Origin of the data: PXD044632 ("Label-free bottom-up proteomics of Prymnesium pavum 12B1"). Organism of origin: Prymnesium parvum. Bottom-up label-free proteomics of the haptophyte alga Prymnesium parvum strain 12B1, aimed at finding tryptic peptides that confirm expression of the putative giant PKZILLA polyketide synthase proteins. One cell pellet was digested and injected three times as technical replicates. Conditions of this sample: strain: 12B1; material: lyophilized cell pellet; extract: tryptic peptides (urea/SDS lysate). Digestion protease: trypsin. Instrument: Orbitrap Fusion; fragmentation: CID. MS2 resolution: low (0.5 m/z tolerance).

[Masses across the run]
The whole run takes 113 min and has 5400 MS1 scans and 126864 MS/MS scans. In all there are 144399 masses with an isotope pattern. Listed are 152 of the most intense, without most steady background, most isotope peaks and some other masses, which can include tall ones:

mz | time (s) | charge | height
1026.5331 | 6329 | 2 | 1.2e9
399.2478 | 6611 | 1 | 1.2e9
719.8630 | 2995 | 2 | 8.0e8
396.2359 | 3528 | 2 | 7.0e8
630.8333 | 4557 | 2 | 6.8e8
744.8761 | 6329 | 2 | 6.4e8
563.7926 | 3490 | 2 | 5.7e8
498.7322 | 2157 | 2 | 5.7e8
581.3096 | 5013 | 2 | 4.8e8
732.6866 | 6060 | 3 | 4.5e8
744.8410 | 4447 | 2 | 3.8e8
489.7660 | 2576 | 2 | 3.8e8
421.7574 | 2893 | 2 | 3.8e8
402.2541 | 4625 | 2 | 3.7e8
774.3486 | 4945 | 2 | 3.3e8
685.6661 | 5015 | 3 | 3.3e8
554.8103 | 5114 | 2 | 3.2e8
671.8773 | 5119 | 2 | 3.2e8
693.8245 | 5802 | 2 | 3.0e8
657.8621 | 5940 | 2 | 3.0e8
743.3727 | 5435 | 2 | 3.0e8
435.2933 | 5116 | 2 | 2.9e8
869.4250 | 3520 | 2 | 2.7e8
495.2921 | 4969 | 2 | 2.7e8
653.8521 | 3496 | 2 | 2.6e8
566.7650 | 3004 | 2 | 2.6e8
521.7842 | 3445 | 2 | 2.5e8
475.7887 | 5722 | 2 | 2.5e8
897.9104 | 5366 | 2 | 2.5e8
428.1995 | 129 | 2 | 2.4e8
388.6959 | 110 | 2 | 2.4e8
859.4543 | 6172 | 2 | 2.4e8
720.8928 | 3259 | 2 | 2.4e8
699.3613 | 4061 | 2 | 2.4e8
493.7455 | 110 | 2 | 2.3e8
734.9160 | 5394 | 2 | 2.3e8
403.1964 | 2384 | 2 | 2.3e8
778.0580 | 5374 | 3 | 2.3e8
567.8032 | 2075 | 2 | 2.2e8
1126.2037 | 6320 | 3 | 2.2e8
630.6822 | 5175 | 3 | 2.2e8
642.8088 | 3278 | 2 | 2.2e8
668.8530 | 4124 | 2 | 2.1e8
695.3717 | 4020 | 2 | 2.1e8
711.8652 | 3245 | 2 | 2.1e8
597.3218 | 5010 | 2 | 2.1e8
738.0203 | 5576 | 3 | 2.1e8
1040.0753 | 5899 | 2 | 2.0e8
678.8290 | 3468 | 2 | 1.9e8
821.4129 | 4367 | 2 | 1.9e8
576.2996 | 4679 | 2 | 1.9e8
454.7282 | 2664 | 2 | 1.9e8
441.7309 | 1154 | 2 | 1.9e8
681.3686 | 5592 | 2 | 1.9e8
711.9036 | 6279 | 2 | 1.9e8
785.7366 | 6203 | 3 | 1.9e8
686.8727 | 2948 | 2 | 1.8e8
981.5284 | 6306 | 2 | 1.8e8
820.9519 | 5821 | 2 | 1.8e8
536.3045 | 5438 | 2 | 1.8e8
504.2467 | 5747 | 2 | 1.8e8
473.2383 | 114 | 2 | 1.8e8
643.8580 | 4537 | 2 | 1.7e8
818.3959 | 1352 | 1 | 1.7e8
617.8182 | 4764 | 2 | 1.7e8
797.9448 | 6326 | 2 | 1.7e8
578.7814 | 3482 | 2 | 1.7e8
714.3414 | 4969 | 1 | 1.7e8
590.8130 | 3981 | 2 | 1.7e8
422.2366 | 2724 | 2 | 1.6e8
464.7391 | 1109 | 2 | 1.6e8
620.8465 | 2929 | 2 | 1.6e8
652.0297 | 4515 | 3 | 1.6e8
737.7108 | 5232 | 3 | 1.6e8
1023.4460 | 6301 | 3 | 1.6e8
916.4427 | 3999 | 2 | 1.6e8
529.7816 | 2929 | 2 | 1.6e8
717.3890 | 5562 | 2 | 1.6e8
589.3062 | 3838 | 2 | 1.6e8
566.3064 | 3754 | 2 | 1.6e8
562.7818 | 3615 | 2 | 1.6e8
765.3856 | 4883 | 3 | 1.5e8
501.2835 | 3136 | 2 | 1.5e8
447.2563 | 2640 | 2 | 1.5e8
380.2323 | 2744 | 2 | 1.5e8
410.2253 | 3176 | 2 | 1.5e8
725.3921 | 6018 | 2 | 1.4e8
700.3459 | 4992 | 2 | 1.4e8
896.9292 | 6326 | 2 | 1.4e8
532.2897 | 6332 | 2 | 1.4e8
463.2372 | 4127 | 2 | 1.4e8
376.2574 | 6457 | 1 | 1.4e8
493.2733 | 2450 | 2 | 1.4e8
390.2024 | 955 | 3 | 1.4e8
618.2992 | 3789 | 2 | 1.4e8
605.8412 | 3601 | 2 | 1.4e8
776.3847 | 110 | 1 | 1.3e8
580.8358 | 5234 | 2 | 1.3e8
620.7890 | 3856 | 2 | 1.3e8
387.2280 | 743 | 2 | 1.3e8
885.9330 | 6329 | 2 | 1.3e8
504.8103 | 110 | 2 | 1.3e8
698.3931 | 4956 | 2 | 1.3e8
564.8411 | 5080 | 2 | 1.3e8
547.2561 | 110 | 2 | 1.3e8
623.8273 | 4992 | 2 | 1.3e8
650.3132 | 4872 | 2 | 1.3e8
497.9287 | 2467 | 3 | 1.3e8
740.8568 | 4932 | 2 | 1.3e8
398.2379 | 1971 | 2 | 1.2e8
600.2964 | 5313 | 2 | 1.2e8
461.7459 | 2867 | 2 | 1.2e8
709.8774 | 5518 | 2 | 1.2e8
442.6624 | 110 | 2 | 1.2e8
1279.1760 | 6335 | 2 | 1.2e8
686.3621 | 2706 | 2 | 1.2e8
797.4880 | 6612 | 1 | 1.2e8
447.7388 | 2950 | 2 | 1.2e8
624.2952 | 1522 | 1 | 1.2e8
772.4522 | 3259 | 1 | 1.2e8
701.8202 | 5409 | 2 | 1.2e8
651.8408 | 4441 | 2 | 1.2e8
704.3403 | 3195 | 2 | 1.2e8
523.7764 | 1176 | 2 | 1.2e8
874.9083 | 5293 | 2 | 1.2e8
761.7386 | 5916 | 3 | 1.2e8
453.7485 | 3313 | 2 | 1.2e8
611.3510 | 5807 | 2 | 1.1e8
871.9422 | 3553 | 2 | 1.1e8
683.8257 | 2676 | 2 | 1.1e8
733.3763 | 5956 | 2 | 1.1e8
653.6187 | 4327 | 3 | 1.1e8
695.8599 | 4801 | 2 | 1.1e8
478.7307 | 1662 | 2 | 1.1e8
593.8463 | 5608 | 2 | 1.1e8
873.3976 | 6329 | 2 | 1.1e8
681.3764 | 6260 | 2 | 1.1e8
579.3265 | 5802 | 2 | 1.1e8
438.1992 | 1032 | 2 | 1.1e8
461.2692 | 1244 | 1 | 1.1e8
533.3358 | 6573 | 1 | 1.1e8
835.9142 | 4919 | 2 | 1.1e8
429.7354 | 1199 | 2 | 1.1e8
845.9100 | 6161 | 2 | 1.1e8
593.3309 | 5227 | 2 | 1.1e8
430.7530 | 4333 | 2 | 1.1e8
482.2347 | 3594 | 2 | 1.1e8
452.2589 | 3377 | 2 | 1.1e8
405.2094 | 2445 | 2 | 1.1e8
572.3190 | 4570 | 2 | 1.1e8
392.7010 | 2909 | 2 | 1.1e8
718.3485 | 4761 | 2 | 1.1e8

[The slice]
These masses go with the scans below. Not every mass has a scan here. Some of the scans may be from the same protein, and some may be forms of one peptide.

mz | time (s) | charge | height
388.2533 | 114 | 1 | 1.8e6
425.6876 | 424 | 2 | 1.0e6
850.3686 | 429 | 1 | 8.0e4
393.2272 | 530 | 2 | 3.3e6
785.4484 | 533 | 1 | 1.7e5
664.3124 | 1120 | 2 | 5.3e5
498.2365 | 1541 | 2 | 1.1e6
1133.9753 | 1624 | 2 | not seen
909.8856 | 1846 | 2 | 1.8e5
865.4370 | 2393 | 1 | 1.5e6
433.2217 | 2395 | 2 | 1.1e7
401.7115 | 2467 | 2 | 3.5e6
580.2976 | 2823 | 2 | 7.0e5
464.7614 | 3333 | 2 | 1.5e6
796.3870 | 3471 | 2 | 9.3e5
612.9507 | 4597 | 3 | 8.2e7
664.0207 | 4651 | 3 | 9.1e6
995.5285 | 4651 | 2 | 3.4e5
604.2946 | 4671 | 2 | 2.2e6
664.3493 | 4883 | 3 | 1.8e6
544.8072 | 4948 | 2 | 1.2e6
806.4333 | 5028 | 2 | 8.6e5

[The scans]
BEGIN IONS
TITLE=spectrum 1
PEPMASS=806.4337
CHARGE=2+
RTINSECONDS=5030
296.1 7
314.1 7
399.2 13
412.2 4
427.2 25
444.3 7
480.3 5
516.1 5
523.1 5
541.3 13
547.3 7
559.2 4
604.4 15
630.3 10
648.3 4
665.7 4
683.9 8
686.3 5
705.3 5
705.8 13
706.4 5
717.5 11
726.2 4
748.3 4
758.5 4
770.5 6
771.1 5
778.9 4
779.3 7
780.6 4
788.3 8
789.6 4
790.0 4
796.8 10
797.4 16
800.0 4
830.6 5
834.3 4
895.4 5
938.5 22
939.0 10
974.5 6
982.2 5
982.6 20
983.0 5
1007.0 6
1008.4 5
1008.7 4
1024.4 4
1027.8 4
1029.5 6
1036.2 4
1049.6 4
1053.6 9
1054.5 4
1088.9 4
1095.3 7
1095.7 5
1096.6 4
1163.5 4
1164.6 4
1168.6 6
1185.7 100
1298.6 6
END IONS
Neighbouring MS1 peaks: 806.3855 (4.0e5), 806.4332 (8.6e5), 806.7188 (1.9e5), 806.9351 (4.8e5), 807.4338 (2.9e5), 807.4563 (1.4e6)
Matched peaks: y5 547.3; y6 604.4; y7 717.5; y8 830.6; y10 974.5; y12 1185.7; b3 314.1; b4 427.2; b9 895.4; b10 1008.7; y12-NH3 1168.6; b3-H2O 296.1; a4 399.2; y14-H2O^2 or y14-NH3^2 705.8; precursor-H2O^2 797.4
Best candidate: PSELPNGSIIGTASLR [confident]

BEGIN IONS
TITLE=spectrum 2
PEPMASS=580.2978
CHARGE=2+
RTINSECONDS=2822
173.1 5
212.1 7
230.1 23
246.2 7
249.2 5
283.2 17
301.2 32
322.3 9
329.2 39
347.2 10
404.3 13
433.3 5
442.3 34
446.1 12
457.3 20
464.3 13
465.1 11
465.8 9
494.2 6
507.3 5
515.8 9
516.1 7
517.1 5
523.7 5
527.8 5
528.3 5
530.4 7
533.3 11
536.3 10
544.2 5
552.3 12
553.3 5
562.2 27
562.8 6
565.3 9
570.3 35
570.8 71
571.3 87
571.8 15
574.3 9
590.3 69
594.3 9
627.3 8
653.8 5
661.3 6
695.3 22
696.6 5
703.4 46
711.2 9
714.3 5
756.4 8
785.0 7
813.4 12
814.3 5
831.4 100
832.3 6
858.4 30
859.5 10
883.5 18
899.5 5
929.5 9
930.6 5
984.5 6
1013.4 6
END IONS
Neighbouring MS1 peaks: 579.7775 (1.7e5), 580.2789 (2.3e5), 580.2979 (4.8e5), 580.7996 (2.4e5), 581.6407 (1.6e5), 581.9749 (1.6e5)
Matched peaks: y2 246.2; y3 347.2; y4 404.3; y5 533.3; y6 590.3; y7 703.4; y8 831.4; y9^2 465.8; y10^2 494.2; b2 173.1; b3 230.1; b4 329.2; b5 457.3; b6 570.3; b7 627.3; b8 756.4; b9 813.4; b11 1013.4; b3-H2O 212.1; b6-H2O 552.3; a4 301.2; precursor-H2O^2 571.3; b9+i 814.3; y8+i 832.3
Best candidate: DGGVQLGEGTVK [confident]

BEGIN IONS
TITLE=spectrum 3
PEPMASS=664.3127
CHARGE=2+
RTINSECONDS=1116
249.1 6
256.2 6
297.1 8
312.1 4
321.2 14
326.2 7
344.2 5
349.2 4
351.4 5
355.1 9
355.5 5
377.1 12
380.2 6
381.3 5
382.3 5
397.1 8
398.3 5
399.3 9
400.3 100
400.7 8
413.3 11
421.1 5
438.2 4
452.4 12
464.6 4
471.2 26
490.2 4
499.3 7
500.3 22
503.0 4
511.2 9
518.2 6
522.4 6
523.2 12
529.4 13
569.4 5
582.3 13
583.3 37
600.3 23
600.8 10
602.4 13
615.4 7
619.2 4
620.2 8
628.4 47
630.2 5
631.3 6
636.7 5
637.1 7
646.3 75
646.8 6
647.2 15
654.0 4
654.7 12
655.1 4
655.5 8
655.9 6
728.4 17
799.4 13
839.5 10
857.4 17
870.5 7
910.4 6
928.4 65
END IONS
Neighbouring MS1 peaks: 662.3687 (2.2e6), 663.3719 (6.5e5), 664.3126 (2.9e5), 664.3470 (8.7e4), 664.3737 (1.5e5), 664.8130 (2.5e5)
Matched peaks: y3 400.3; y4 471.2; y6 728.4; y7 799.4; y8 870.5; b5 529.4; b8 857.4; b9 928.4; b3-H2O 312.1; b5-H2O 511.2; b8-H2O 839.5; b9-H2O 910.4; b6-H2O or y5-H2O 582.3; y5-NH3 or b6-NH3 583.3; b6 or y5 600.3
Best candidate: EAEQAAQEAPQR [confident]

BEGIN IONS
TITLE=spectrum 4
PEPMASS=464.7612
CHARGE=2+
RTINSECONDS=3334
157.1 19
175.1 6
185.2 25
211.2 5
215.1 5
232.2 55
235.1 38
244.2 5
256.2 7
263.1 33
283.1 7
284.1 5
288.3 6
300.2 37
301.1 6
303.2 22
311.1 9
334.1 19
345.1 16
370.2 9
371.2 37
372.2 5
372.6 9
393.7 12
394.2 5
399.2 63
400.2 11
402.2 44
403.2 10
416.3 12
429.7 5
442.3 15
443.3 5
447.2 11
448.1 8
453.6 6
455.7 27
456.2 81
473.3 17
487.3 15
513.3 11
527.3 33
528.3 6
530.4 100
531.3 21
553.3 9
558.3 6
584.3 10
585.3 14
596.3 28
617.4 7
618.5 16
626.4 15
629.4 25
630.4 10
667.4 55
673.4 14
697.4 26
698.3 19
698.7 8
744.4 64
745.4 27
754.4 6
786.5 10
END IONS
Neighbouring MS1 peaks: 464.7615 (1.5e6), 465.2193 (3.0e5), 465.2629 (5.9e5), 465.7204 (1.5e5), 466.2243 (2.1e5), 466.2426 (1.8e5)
Matched peaks: y1 175.1; y2 232.2; y3 303.2; y4 416.3; y5 487.3; y5^2 244.2; y6 558.3; y7 673.4; y8 786.5; b3 256.2; b4 371.2; b5 442.3; b6 513.3; b7 626.4; b8 697.4; b9 754.4; y1-H2O 157.1; y2-NH3 215.1; precursor-H2O^2 455.7; b4+i 372.2; b5+i 443.3
Best candidate: AALDAALAGR [probable] or AALAADALGR [unlikely]

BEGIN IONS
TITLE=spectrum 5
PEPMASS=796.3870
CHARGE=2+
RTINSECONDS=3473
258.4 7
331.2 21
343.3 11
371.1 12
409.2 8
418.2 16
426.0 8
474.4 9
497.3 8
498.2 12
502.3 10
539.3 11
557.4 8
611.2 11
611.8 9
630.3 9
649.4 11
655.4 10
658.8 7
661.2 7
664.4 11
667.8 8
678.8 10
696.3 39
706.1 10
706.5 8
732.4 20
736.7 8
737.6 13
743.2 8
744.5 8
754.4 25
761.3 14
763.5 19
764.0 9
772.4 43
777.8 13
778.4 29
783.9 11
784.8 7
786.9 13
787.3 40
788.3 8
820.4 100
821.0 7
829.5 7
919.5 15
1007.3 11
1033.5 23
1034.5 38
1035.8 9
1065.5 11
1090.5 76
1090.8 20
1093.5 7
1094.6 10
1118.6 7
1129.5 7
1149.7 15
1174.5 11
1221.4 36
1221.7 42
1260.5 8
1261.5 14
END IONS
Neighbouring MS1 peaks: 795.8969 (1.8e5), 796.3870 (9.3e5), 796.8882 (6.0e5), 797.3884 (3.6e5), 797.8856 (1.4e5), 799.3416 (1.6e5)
Matched peaks: y3 331.2; y4 418.2; y7 649.4; y8 706.5; y9 763.5; y10 820.4; y11 919.5; y13 1033.5; y14 1090.5; y15 1221.7; y15^2 611.2; y16^2 667.8; y17^2 696.3; b3 258.4; b4 371.1; b5 502.3; b9 772.4; b10 829.5; b15 1174.5; b16 1261.5; y16-H2O^2 658.8; b8-H2O 655.4; b9-H2O 754.4; a4 343.3; a5 474.4; precursor-H2O^2 787.3
Best candidate: SIGIMGGGVGGGGSSSPSK [confident]

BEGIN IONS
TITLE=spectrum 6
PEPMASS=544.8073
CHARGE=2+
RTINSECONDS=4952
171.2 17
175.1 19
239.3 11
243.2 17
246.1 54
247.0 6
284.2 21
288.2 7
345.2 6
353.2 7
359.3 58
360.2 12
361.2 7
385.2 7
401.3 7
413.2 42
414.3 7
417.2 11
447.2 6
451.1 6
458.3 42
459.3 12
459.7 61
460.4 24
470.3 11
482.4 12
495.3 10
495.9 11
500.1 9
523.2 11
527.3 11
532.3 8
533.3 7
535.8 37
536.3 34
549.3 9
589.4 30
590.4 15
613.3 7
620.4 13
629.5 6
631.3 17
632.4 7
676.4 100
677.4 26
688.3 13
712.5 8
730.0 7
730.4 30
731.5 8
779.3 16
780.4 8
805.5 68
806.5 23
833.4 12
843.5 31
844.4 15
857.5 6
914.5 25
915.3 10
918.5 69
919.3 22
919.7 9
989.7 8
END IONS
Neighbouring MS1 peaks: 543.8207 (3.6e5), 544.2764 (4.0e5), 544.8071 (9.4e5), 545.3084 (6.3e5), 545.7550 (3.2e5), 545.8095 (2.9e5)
Matched peaks: y1 175.1; y2 288.2; y3 401.3; y5 629.5; b4 460.4; b5 589.4; b6 688.3; b8 914.5; precursor-H2O^2 535.8; b5+i 590.4; b8+i 915.3
Best candidate: TMQVEVLLR [likely]

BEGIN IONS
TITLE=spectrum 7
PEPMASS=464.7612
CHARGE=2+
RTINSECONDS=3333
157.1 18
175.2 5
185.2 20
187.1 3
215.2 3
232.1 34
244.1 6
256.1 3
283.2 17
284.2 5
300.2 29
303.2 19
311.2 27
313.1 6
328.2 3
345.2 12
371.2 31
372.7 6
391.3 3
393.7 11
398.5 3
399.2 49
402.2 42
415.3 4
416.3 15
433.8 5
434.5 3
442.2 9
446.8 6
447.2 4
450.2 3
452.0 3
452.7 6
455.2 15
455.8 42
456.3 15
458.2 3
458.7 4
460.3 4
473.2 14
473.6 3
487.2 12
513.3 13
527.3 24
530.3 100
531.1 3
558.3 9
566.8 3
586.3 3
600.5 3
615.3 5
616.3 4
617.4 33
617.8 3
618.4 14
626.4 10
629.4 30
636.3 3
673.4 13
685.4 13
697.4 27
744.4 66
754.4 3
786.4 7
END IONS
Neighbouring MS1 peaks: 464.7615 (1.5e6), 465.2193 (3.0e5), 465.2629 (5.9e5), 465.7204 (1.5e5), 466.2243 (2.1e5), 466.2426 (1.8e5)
Same precursor as scan 4 and at about the same time. Recurring here: that scan's y2, y3, y4, y5, y5^2, y6, y7 and y8.
Matched peaks: y1 175.2; y2 232.1; y3 303.2; y4 416.3; y5 487.2; y5^2 244.1; y6 558.3; y7 673.4; y8 786.4; y8^2 393.7; b3 256.1; b4 371.2; b5 442.2; b6 513.3; b7 626.4; b8 697.4; b9 754.4; y1-H2O 157.1; y2-NH3 215.2; y4-NH3 399.2; precursor-H2O^2 455.8
Best candidate: AALDAALAGR [confident]

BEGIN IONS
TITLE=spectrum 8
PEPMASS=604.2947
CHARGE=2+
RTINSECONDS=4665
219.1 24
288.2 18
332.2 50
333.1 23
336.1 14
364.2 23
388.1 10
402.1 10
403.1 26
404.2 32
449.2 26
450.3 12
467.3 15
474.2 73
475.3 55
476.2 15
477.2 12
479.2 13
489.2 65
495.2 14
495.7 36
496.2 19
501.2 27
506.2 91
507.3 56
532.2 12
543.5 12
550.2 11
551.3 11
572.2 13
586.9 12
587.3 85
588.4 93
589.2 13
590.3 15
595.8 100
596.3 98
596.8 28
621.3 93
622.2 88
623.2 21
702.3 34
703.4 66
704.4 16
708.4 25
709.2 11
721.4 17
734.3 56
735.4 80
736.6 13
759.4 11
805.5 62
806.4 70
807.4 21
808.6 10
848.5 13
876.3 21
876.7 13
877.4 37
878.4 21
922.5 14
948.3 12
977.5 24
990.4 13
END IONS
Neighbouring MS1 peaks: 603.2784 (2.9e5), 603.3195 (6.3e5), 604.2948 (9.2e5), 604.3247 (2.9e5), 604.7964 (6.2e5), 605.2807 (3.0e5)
Matched peaks: y3 449.2; y4 506.2; y5 621.3; y6 734.3; y7 805.5; y8 876.3; y9^2 495.2; b2 219.1; b3 332.2; b5 474.2; b6 587.3; b7 702.3; b8 759.4; b4 or y7^2 403.1; precursor-NH3^2 596.3
Best candidate: AFLAALDGNC[Carbamidomethyl]R [confident]

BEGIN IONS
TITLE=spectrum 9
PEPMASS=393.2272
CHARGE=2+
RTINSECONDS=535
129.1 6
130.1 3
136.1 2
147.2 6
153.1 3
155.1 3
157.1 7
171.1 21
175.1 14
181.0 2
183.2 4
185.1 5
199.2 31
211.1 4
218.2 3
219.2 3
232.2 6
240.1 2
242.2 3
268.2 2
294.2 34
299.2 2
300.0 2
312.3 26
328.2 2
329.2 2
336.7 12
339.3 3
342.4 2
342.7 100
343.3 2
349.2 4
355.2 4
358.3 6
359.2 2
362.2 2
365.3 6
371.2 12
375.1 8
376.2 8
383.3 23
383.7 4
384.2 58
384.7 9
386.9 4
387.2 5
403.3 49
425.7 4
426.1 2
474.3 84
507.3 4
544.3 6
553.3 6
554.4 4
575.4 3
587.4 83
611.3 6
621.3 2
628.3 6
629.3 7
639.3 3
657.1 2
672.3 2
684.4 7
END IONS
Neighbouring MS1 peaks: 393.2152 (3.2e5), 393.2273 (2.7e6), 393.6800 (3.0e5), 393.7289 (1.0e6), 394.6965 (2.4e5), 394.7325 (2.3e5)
Matched peaks: y1 147.2; y2 218.2; y4 403.3; y5 474.3; y6 587.4; y7 684.4; y7^2 342.7; b2 199.2; b3 312.3; b4 383.3; b7 639.3; y1-H2O 129.1; y3-H2O 328.2; b2-H2O 181.0; b4-H2O 365.3; b7-H2O 621.3; a2 171.1; b3-H2O or y6^2 294.2; precursor-H2O^2 384.2
Best candidate: TPIAGQAK [confident]

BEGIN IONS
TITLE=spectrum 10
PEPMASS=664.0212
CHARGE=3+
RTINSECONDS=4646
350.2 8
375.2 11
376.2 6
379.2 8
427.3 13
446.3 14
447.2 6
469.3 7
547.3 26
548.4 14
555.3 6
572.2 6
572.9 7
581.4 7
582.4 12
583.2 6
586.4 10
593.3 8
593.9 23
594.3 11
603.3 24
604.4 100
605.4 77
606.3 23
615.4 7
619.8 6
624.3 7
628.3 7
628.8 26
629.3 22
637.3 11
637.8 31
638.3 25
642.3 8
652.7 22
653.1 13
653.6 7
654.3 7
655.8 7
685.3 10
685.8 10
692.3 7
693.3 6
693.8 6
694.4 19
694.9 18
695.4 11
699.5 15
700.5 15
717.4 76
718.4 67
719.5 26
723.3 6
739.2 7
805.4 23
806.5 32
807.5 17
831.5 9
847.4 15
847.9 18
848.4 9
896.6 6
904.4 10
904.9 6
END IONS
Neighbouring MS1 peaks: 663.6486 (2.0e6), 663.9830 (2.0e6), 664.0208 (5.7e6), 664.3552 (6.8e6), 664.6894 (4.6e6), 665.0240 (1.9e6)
Against scan 1, the neutral mass is about 378.19 Da heavier. Shared peaks include that scan's y5, y6 and y7. Moved by the same mass: that scan's b3 to 692.3 (b6 here), b4 to 805.4 (b7 here).
Matched peaks: y3 375.2; y4 446.3; y5 547.3; y6 604.4; y7 717.4; y12^2 593.3; y16^2 806.5; b3 379.2; b6 692.3; b7 805.4; b12^2 637.8; b13^2 694.4
Best candidate: YSKPSELPNGSIIGTASLR [probable]

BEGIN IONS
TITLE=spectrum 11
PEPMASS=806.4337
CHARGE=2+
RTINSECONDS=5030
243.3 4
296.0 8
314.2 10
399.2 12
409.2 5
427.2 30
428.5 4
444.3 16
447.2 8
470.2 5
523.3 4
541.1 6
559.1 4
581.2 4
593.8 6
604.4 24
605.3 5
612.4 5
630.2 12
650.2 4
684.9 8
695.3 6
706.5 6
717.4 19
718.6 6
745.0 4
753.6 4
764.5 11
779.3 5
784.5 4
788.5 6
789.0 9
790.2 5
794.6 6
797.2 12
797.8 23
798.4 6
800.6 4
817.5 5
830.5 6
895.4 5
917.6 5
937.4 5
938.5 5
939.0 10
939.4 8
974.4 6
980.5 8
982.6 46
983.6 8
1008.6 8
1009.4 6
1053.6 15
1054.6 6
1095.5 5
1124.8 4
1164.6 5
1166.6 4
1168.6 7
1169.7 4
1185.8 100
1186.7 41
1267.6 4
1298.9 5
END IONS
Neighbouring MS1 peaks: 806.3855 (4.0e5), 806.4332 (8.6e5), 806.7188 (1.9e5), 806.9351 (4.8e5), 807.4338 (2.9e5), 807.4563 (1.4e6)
Same precursor as scan 1 and at about the same time. Shared peaks include scan 1's b3, b4, b9, b10, y6, y7, y8 and y12.
Matched peaks: y6 604.4; y7 717.4; y8 830.5; y9 917.6; y12 1185.8; y13 1298.9; b3 314.2; b4 427.2; b7 695.3; b9 895.4; b10 1008.6; b12 1166.6; y12-NH3 1168.6; b3-H2O 296.0; b4-H2O 409.2; b8-H2O 764.5; a4 399.2; precursor-H2O^2 797.8; y6+i 605.3; y7+i 718.6; y12-NH3+i 1169.7; y12+i 1186.7
Best candidate: PSELPNGSIIGTASLR [confident]

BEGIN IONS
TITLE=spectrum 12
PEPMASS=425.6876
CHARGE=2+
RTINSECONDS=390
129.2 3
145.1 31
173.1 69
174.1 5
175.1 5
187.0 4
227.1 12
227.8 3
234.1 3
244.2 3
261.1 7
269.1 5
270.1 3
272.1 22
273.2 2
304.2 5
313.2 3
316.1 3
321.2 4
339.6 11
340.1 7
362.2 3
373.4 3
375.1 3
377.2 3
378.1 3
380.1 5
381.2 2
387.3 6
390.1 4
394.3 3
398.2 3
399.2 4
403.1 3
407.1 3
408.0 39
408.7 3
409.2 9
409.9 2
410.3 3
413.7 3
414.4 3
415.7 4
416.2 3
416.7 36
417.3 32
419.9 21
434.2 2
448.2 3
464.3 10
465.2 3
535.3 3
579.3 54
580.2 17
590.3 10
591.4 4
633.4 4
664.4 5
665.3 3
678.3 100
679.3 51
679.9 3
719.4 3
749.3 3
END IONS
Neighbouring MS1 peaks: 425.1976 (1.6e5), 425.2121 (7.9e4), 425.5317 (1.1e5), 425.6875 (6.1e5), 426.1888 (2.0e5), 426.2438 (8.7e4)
Matched peaks: y2 304.2; y3 464.3; y4 579.3; y5 678.3; y5^2 339.6; y6 749.3; b2 173.1; b3 272.1; b4 387.3; a2 145.1; a3 244.2; precursor-H2O^2 416.7; y3+i 465.2; y4+i 580.2; y5+i 679.3
Best candidate: TAVDC[Carbamidomethyl]ER [confident]

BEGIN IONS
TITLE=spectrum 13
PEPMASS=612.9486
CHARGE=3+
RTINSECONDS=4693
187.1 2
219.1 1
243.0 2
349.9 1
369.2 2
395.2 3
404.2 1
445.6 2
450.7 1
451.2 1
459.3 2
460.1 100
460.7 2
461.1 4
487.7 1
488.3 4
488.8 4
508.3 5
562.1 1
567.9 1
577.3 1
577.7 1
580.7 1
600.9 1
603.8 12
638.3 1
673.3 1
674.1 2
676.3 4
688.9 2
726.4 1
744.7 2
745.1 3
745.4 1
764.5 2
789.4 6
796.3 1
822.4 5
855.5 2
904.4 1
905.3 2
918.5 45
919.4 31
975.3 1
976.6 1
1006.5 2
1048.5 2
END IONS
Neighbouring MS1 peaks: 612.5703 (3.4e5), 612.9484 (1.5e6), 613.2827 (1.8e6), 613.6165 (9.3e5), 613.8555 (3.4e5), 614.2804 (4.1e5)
Matched peaks: no ion series assigned
Best candidate: no peptide assigned

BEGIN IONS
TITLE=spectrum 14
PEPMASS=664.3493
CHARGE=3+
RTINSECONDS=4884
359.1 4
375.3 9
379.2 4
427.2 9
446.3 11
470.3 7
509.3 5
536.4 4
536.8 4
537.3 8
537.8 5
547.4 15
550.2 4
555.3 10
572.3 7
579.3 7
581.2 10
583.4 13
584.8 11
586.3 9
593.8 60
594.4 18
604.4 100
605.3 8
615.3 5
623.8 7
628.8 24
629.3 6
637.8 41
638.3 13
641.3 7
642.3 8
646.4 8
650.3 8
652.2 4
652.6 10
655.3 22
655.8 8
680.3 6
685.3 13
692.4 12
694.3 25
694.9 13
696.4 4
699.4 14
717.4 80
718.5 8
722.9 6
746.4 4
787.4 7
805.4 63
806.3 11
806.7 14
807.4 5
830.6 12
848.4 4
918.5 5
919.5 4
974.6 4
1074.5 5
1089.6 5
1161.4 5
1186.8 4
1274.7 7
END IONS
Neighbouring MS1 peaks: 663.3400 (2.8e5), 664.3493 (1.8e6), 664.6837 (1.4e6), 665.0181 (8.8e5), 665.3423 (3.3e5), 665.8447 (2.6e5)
Relative to scan 10, the neutral mass is about 0.98 Da heavier. Recurring here: that scan's b7, b12^2, b13^2, y3, y4, y5, y6 and y7.
Matched peaks: y3 375.3; y4 446.3; y5 547.4; y6 604.4; y7 717.4; y8 830.6; y10 974.6; y11 1089.6; y12 1186.8; y12^2 593.8; y13^2 650.3; b3 379.2; b6 692.4; b7 805.4; b9^2 509.3; b10 1074.5; b10^2 537.8; b11 1161.4; b12 1274.7; b12^2 637.8; b13^2 694.3; b14^2 722.9; y6-H2O 586.3; y7-H2O 699.4; y11-H2O^2 536.4; y12-H2O^2 584.8; b7-H2O 787.4; b11-H2O^2 572.3; b12-H2O^2 628.8; b11^2 or y17^3 581.2; y6+i 605.3; y7+i 718.5; b7+i 806.3
Best candidate: YSKPSELPN[Deamidated]GSIIGTASLR [probable]

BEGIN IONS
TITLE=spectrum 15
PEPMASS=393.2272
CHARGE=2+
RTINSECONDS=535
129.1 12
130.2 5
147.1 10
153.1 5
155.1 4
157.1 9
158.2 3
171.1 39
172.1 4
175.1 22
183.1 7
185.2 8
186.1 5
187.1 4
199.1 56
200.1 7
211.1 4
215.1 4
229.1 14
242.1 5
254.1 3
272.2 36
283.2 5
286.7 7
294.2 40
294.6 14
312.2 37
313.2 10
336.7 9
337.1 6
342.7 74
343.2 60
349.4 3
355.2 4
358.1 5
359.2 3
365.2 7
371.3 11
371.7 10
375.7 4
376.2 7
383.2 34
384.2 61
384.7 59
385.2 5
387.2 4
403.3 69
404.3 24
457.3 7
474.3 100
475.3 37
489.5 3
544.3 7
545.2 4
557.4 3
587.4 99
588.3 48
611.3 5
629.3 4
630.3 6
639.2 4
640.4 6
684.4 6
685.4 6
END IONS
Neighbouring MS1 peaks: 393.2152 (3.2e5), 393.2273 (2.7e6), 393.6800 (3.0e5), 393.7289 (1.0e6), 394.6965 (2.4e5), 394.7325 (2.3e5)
The same precursor as scan 9 and at about the same time. Recurring here: scan 9's b3, b4, y1, y4, y5, y6, y7 and y7^2.
Matched peaks: y1 147.1; y4 403.3; y5 474.3; y6 587.4; y7 684.4; y7^2 342.7; b2 199.1; b3 312.2; b4 383.2; y1-H2O 129.1; y5-NH3 457.3; b4-H2O 365.2; a2 171.1; a4 355.2; b3-H2O or y6^2 294.2; precursor-H2O^2 384.2; y4+i 404.3; y5+i 475.3; y6+i 588.3
Best candidate: TPIAGQAK [probable]

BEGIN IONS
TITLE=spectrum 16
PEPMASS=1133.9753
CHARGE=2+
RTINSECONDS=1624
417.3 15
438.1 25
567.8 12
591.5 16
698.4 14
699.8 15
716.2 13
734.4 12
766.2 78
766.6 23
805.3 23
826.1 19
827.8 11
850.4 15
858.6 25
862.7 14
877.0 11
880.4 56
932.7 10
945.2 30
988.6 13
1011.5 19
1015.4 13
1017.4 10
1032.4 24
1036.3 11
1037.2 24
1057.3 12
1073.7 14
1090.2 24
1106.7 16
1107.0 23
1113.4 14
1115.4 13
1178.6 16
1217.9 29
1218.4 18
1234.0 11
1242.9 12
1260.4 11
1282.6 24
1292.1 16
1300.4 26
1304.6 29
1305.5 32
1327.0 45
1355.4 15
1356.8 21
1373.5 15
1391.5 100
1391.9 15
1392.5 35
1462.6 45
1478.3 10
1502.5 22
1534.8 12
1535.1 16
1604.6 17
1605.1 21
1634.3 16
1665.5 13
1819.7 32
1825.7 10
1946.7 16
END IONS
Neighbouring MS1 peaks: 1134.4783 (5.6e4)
Matched peaks: y8 766.2; y9 880.4; y13 1304.6; y14 1391.5; y15 1462.6; y17 1604.6; y19 1819.7; b8 734.4; b9 805.3; b14 1300.4; b21 1946.7; y11-NH3 1113.4; y14-H2O 1373.5; b8-H2O 716.2; b12-H2O 1032.4; b14-H2O 1282.6; b11-H2O or y20-H2O^2 945.2
Best candidate: SEGSSSQAAASSSYSNPSSSSSSK [confident]

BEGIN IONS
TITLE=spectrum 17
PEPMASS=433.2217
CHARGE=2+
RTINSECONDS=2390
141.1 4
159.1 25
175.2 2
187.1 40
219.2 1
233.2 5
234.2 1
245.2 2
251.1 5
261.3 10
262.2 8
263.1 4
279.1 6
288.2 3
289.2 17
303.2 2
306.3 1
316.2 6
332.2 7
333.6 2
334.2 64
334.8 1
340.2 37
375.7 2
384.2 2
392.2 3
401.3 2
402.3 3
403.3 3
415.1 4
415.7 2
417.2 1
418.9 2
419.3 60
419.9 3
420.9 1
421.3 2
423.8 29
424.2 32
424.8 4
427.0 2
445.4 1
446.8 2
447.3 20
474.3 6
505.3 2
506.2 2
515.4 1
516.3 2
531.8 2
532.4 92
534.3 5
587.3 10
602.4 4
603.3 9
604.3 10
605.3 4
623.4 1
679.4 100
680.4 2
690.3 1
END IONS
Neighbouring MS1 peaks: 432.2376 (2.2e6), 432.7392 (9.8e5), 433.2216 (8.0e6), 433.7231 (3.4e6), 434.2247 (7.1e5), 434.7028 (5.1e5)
Matched peaks: y3 261.3; y4 332.2; y5 419.3; y6 532.4; y7 679.4; y7^2 340.2; b2 187.1; b3 334.2; b4 447.3; b5 534.3; b6 605.3; y5-H2O 401.3; y5-NH3 402.3; b3-H2O 316.2; b6-H2O 587.3; a2 159.1; precursor-H2O^2 424.2; y7+i 680.4
Best candidate: DAFISAGGK [confident]

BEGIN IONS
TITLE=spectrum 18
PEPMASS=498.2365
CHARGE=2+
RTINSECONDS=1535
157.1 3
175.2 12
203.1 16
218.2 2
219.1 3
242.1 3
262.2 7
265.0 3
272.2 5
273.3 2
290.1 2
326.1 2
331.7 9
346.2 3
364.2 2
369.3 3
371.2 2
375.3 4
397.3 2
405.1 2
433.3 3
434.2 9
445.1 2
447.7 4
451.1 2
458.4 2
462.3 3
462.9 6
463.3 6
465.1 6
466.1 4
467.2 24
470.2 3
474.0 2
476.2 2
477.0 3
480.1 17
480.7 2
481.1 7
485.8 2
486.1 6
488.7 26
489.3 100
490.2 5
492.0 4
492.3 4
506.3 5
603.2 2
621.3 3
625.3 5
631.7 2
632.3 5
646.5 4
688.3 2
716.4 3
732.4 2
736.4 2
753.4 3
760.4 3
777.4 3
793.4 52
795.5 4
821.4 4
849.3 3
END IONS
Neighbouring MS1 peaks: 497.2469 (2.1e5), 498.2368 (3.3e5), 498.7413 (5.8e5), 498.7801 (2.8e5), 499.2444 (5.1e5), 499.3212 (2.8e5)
Matched peaks: y2 262.2; y6 736.4; y7 793.4; b2 203.1; b8 849.3; b3-H2O 242.1; b7-H2O 716.4; a2 175.2; a8 821.4; precursor-H2O^2 489.3
Best candidate: TTGDM[Oxidation]VLDK [confident]

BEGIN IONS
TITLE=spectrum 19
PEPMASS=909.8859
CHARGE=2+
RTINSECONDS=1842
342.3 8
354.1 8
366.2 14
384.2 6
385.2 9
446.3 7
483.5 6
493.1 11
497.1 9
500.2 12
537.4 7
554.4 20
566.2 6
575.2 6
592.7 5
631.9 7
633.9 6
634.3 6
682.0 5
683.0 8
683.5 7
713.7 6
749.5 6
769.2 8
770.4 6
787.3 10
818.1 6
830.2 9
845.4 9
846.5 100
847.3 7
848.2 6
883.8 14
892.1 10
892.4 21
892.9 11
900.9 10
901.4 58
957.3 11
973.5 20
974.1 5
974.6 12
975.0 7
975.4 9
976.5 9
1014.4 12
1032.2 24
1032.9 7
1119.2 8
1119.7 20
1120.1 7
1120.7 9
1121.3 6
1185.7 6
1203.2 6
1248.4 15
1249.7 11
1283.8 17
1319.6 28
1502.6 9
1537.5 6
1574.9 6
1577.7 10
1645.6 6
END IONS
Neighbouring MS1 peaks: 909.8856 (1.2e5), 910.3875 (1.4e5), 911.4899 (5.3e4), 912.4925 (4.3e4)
Matched peaks: y6 634.3; y7 749.5; y8 846.5; y9 975.4; y10 1032.2; y11 1119.7; y12 1248.4; y13 1319.6; b5 500.2; b8 787.3; b10 973.5; b12 1185.7; b15 1502.6; y9-H2O 957.3; y10-H2O 1014.4; b4-NH3 384.2; b6-NH3 554.4; b8-H2O 769.2; precursor-H2O^2 900.9; y8+i 847.3
Best candidate: QNSAVAESGEPDSDDAAR [confident]

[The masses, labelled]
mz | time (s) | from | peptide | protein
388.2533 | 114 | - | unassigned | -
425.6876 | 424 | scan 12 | TAVDC[Carbamidomethyl]ER | hydroxymethylbilane synthase (A0AB34J8B4)
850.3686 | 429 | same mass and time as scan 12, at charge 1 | TAVDC[Carbamidomethyl]ER | hydroxymethylbilane synthase (A0AB34J8B4)
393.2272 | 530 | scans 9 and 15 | TPIAGQAK | hydroxymethylbilane synthase (A0AB34J8B4)
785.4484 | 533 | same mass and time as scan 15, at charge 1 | TPIAGQAK | hydroxymethylbilane synthase (A0AB34J8B4)
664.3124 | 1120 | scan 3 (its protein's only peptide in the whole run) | EAEQAAQEAPQR | Uncharacterized protein (A0AB34IF38) (rests on one peptide)
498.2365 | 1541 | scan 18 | TTGDM[Oxidation]VLDK | hydroxymethylbilane synthase (A0AB34J8B4)
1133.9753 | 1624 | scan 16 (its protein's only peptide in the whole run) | SEGSSSQAAASSSYSNPSSSSSSK | Uncharacterized protein (A0AB34JPC4) (rests on one peptide)
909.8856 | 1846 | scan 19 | QNSAVAESGEPDSDDAAR | Molybdate-anion transporter (A0AB34IIT7)
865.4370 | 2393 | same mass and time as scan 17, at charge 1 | DAFISAGGK | hydroxymethylbilane synthase (A0AB34J8B4)
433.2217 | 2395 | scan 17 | DAFISAGGK | hydroxymethylbilane synthase (A0AB34J8B4)
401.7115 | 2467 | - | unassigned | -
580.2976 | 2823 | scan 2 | DGGVQLGEGTVK | WW domain-containing protein (A0AB34K594)
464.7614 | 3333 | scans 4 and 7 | AALDAALAGR | DnaJ homolog subfamily C member 16 (A0AB34JXY8)
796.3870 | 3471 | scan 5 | SIGIMGGGVGGGGSSSPSK | AAA+ ATPase domain-containing protein (A0AB34IG02)
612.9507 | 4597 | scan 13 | unassigned | -
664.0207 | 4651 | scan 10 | YSKPSELPNGSIIGTASLR | hydroxymethylbilane synthase (A0AB34J8B4)
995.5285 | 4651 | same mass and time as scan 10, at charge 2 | YSKPSELPNGSIIGTASLR | hydroxymethylbilane synthase (A0AB34J8B4)
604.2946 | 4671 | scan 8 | AFLAALDGNC[Carbamidomethyl]R | hydroxymethylbilane synthase (A0AB34J8B4)
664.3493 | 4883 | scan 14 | YSKPSELPN[Deamidated]GSIIGTASLR | hydroxymethylbilane synthase (A0AB34J8B4)
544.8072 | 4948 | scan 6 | TMQVEVLLR (uncertain) | AAA+ ATPase domain-containing protein (A0AB34IG02), if the peptide is right
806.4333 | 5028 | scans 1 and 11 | PSELPNGSIIGTASLR | hydroxymethylbilane synthase (A0AB34J8B4)

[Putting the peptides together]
- Scans 1, 8, 9, 10, 11, 12, 14, 15, 17 and 18: 7 peptides of hydroxymethylbilane synthase (AB1Y20_003797, A0AB34J8B4). These scans cover residues 86-94, 149-176 and 271-296 of its 396 residues.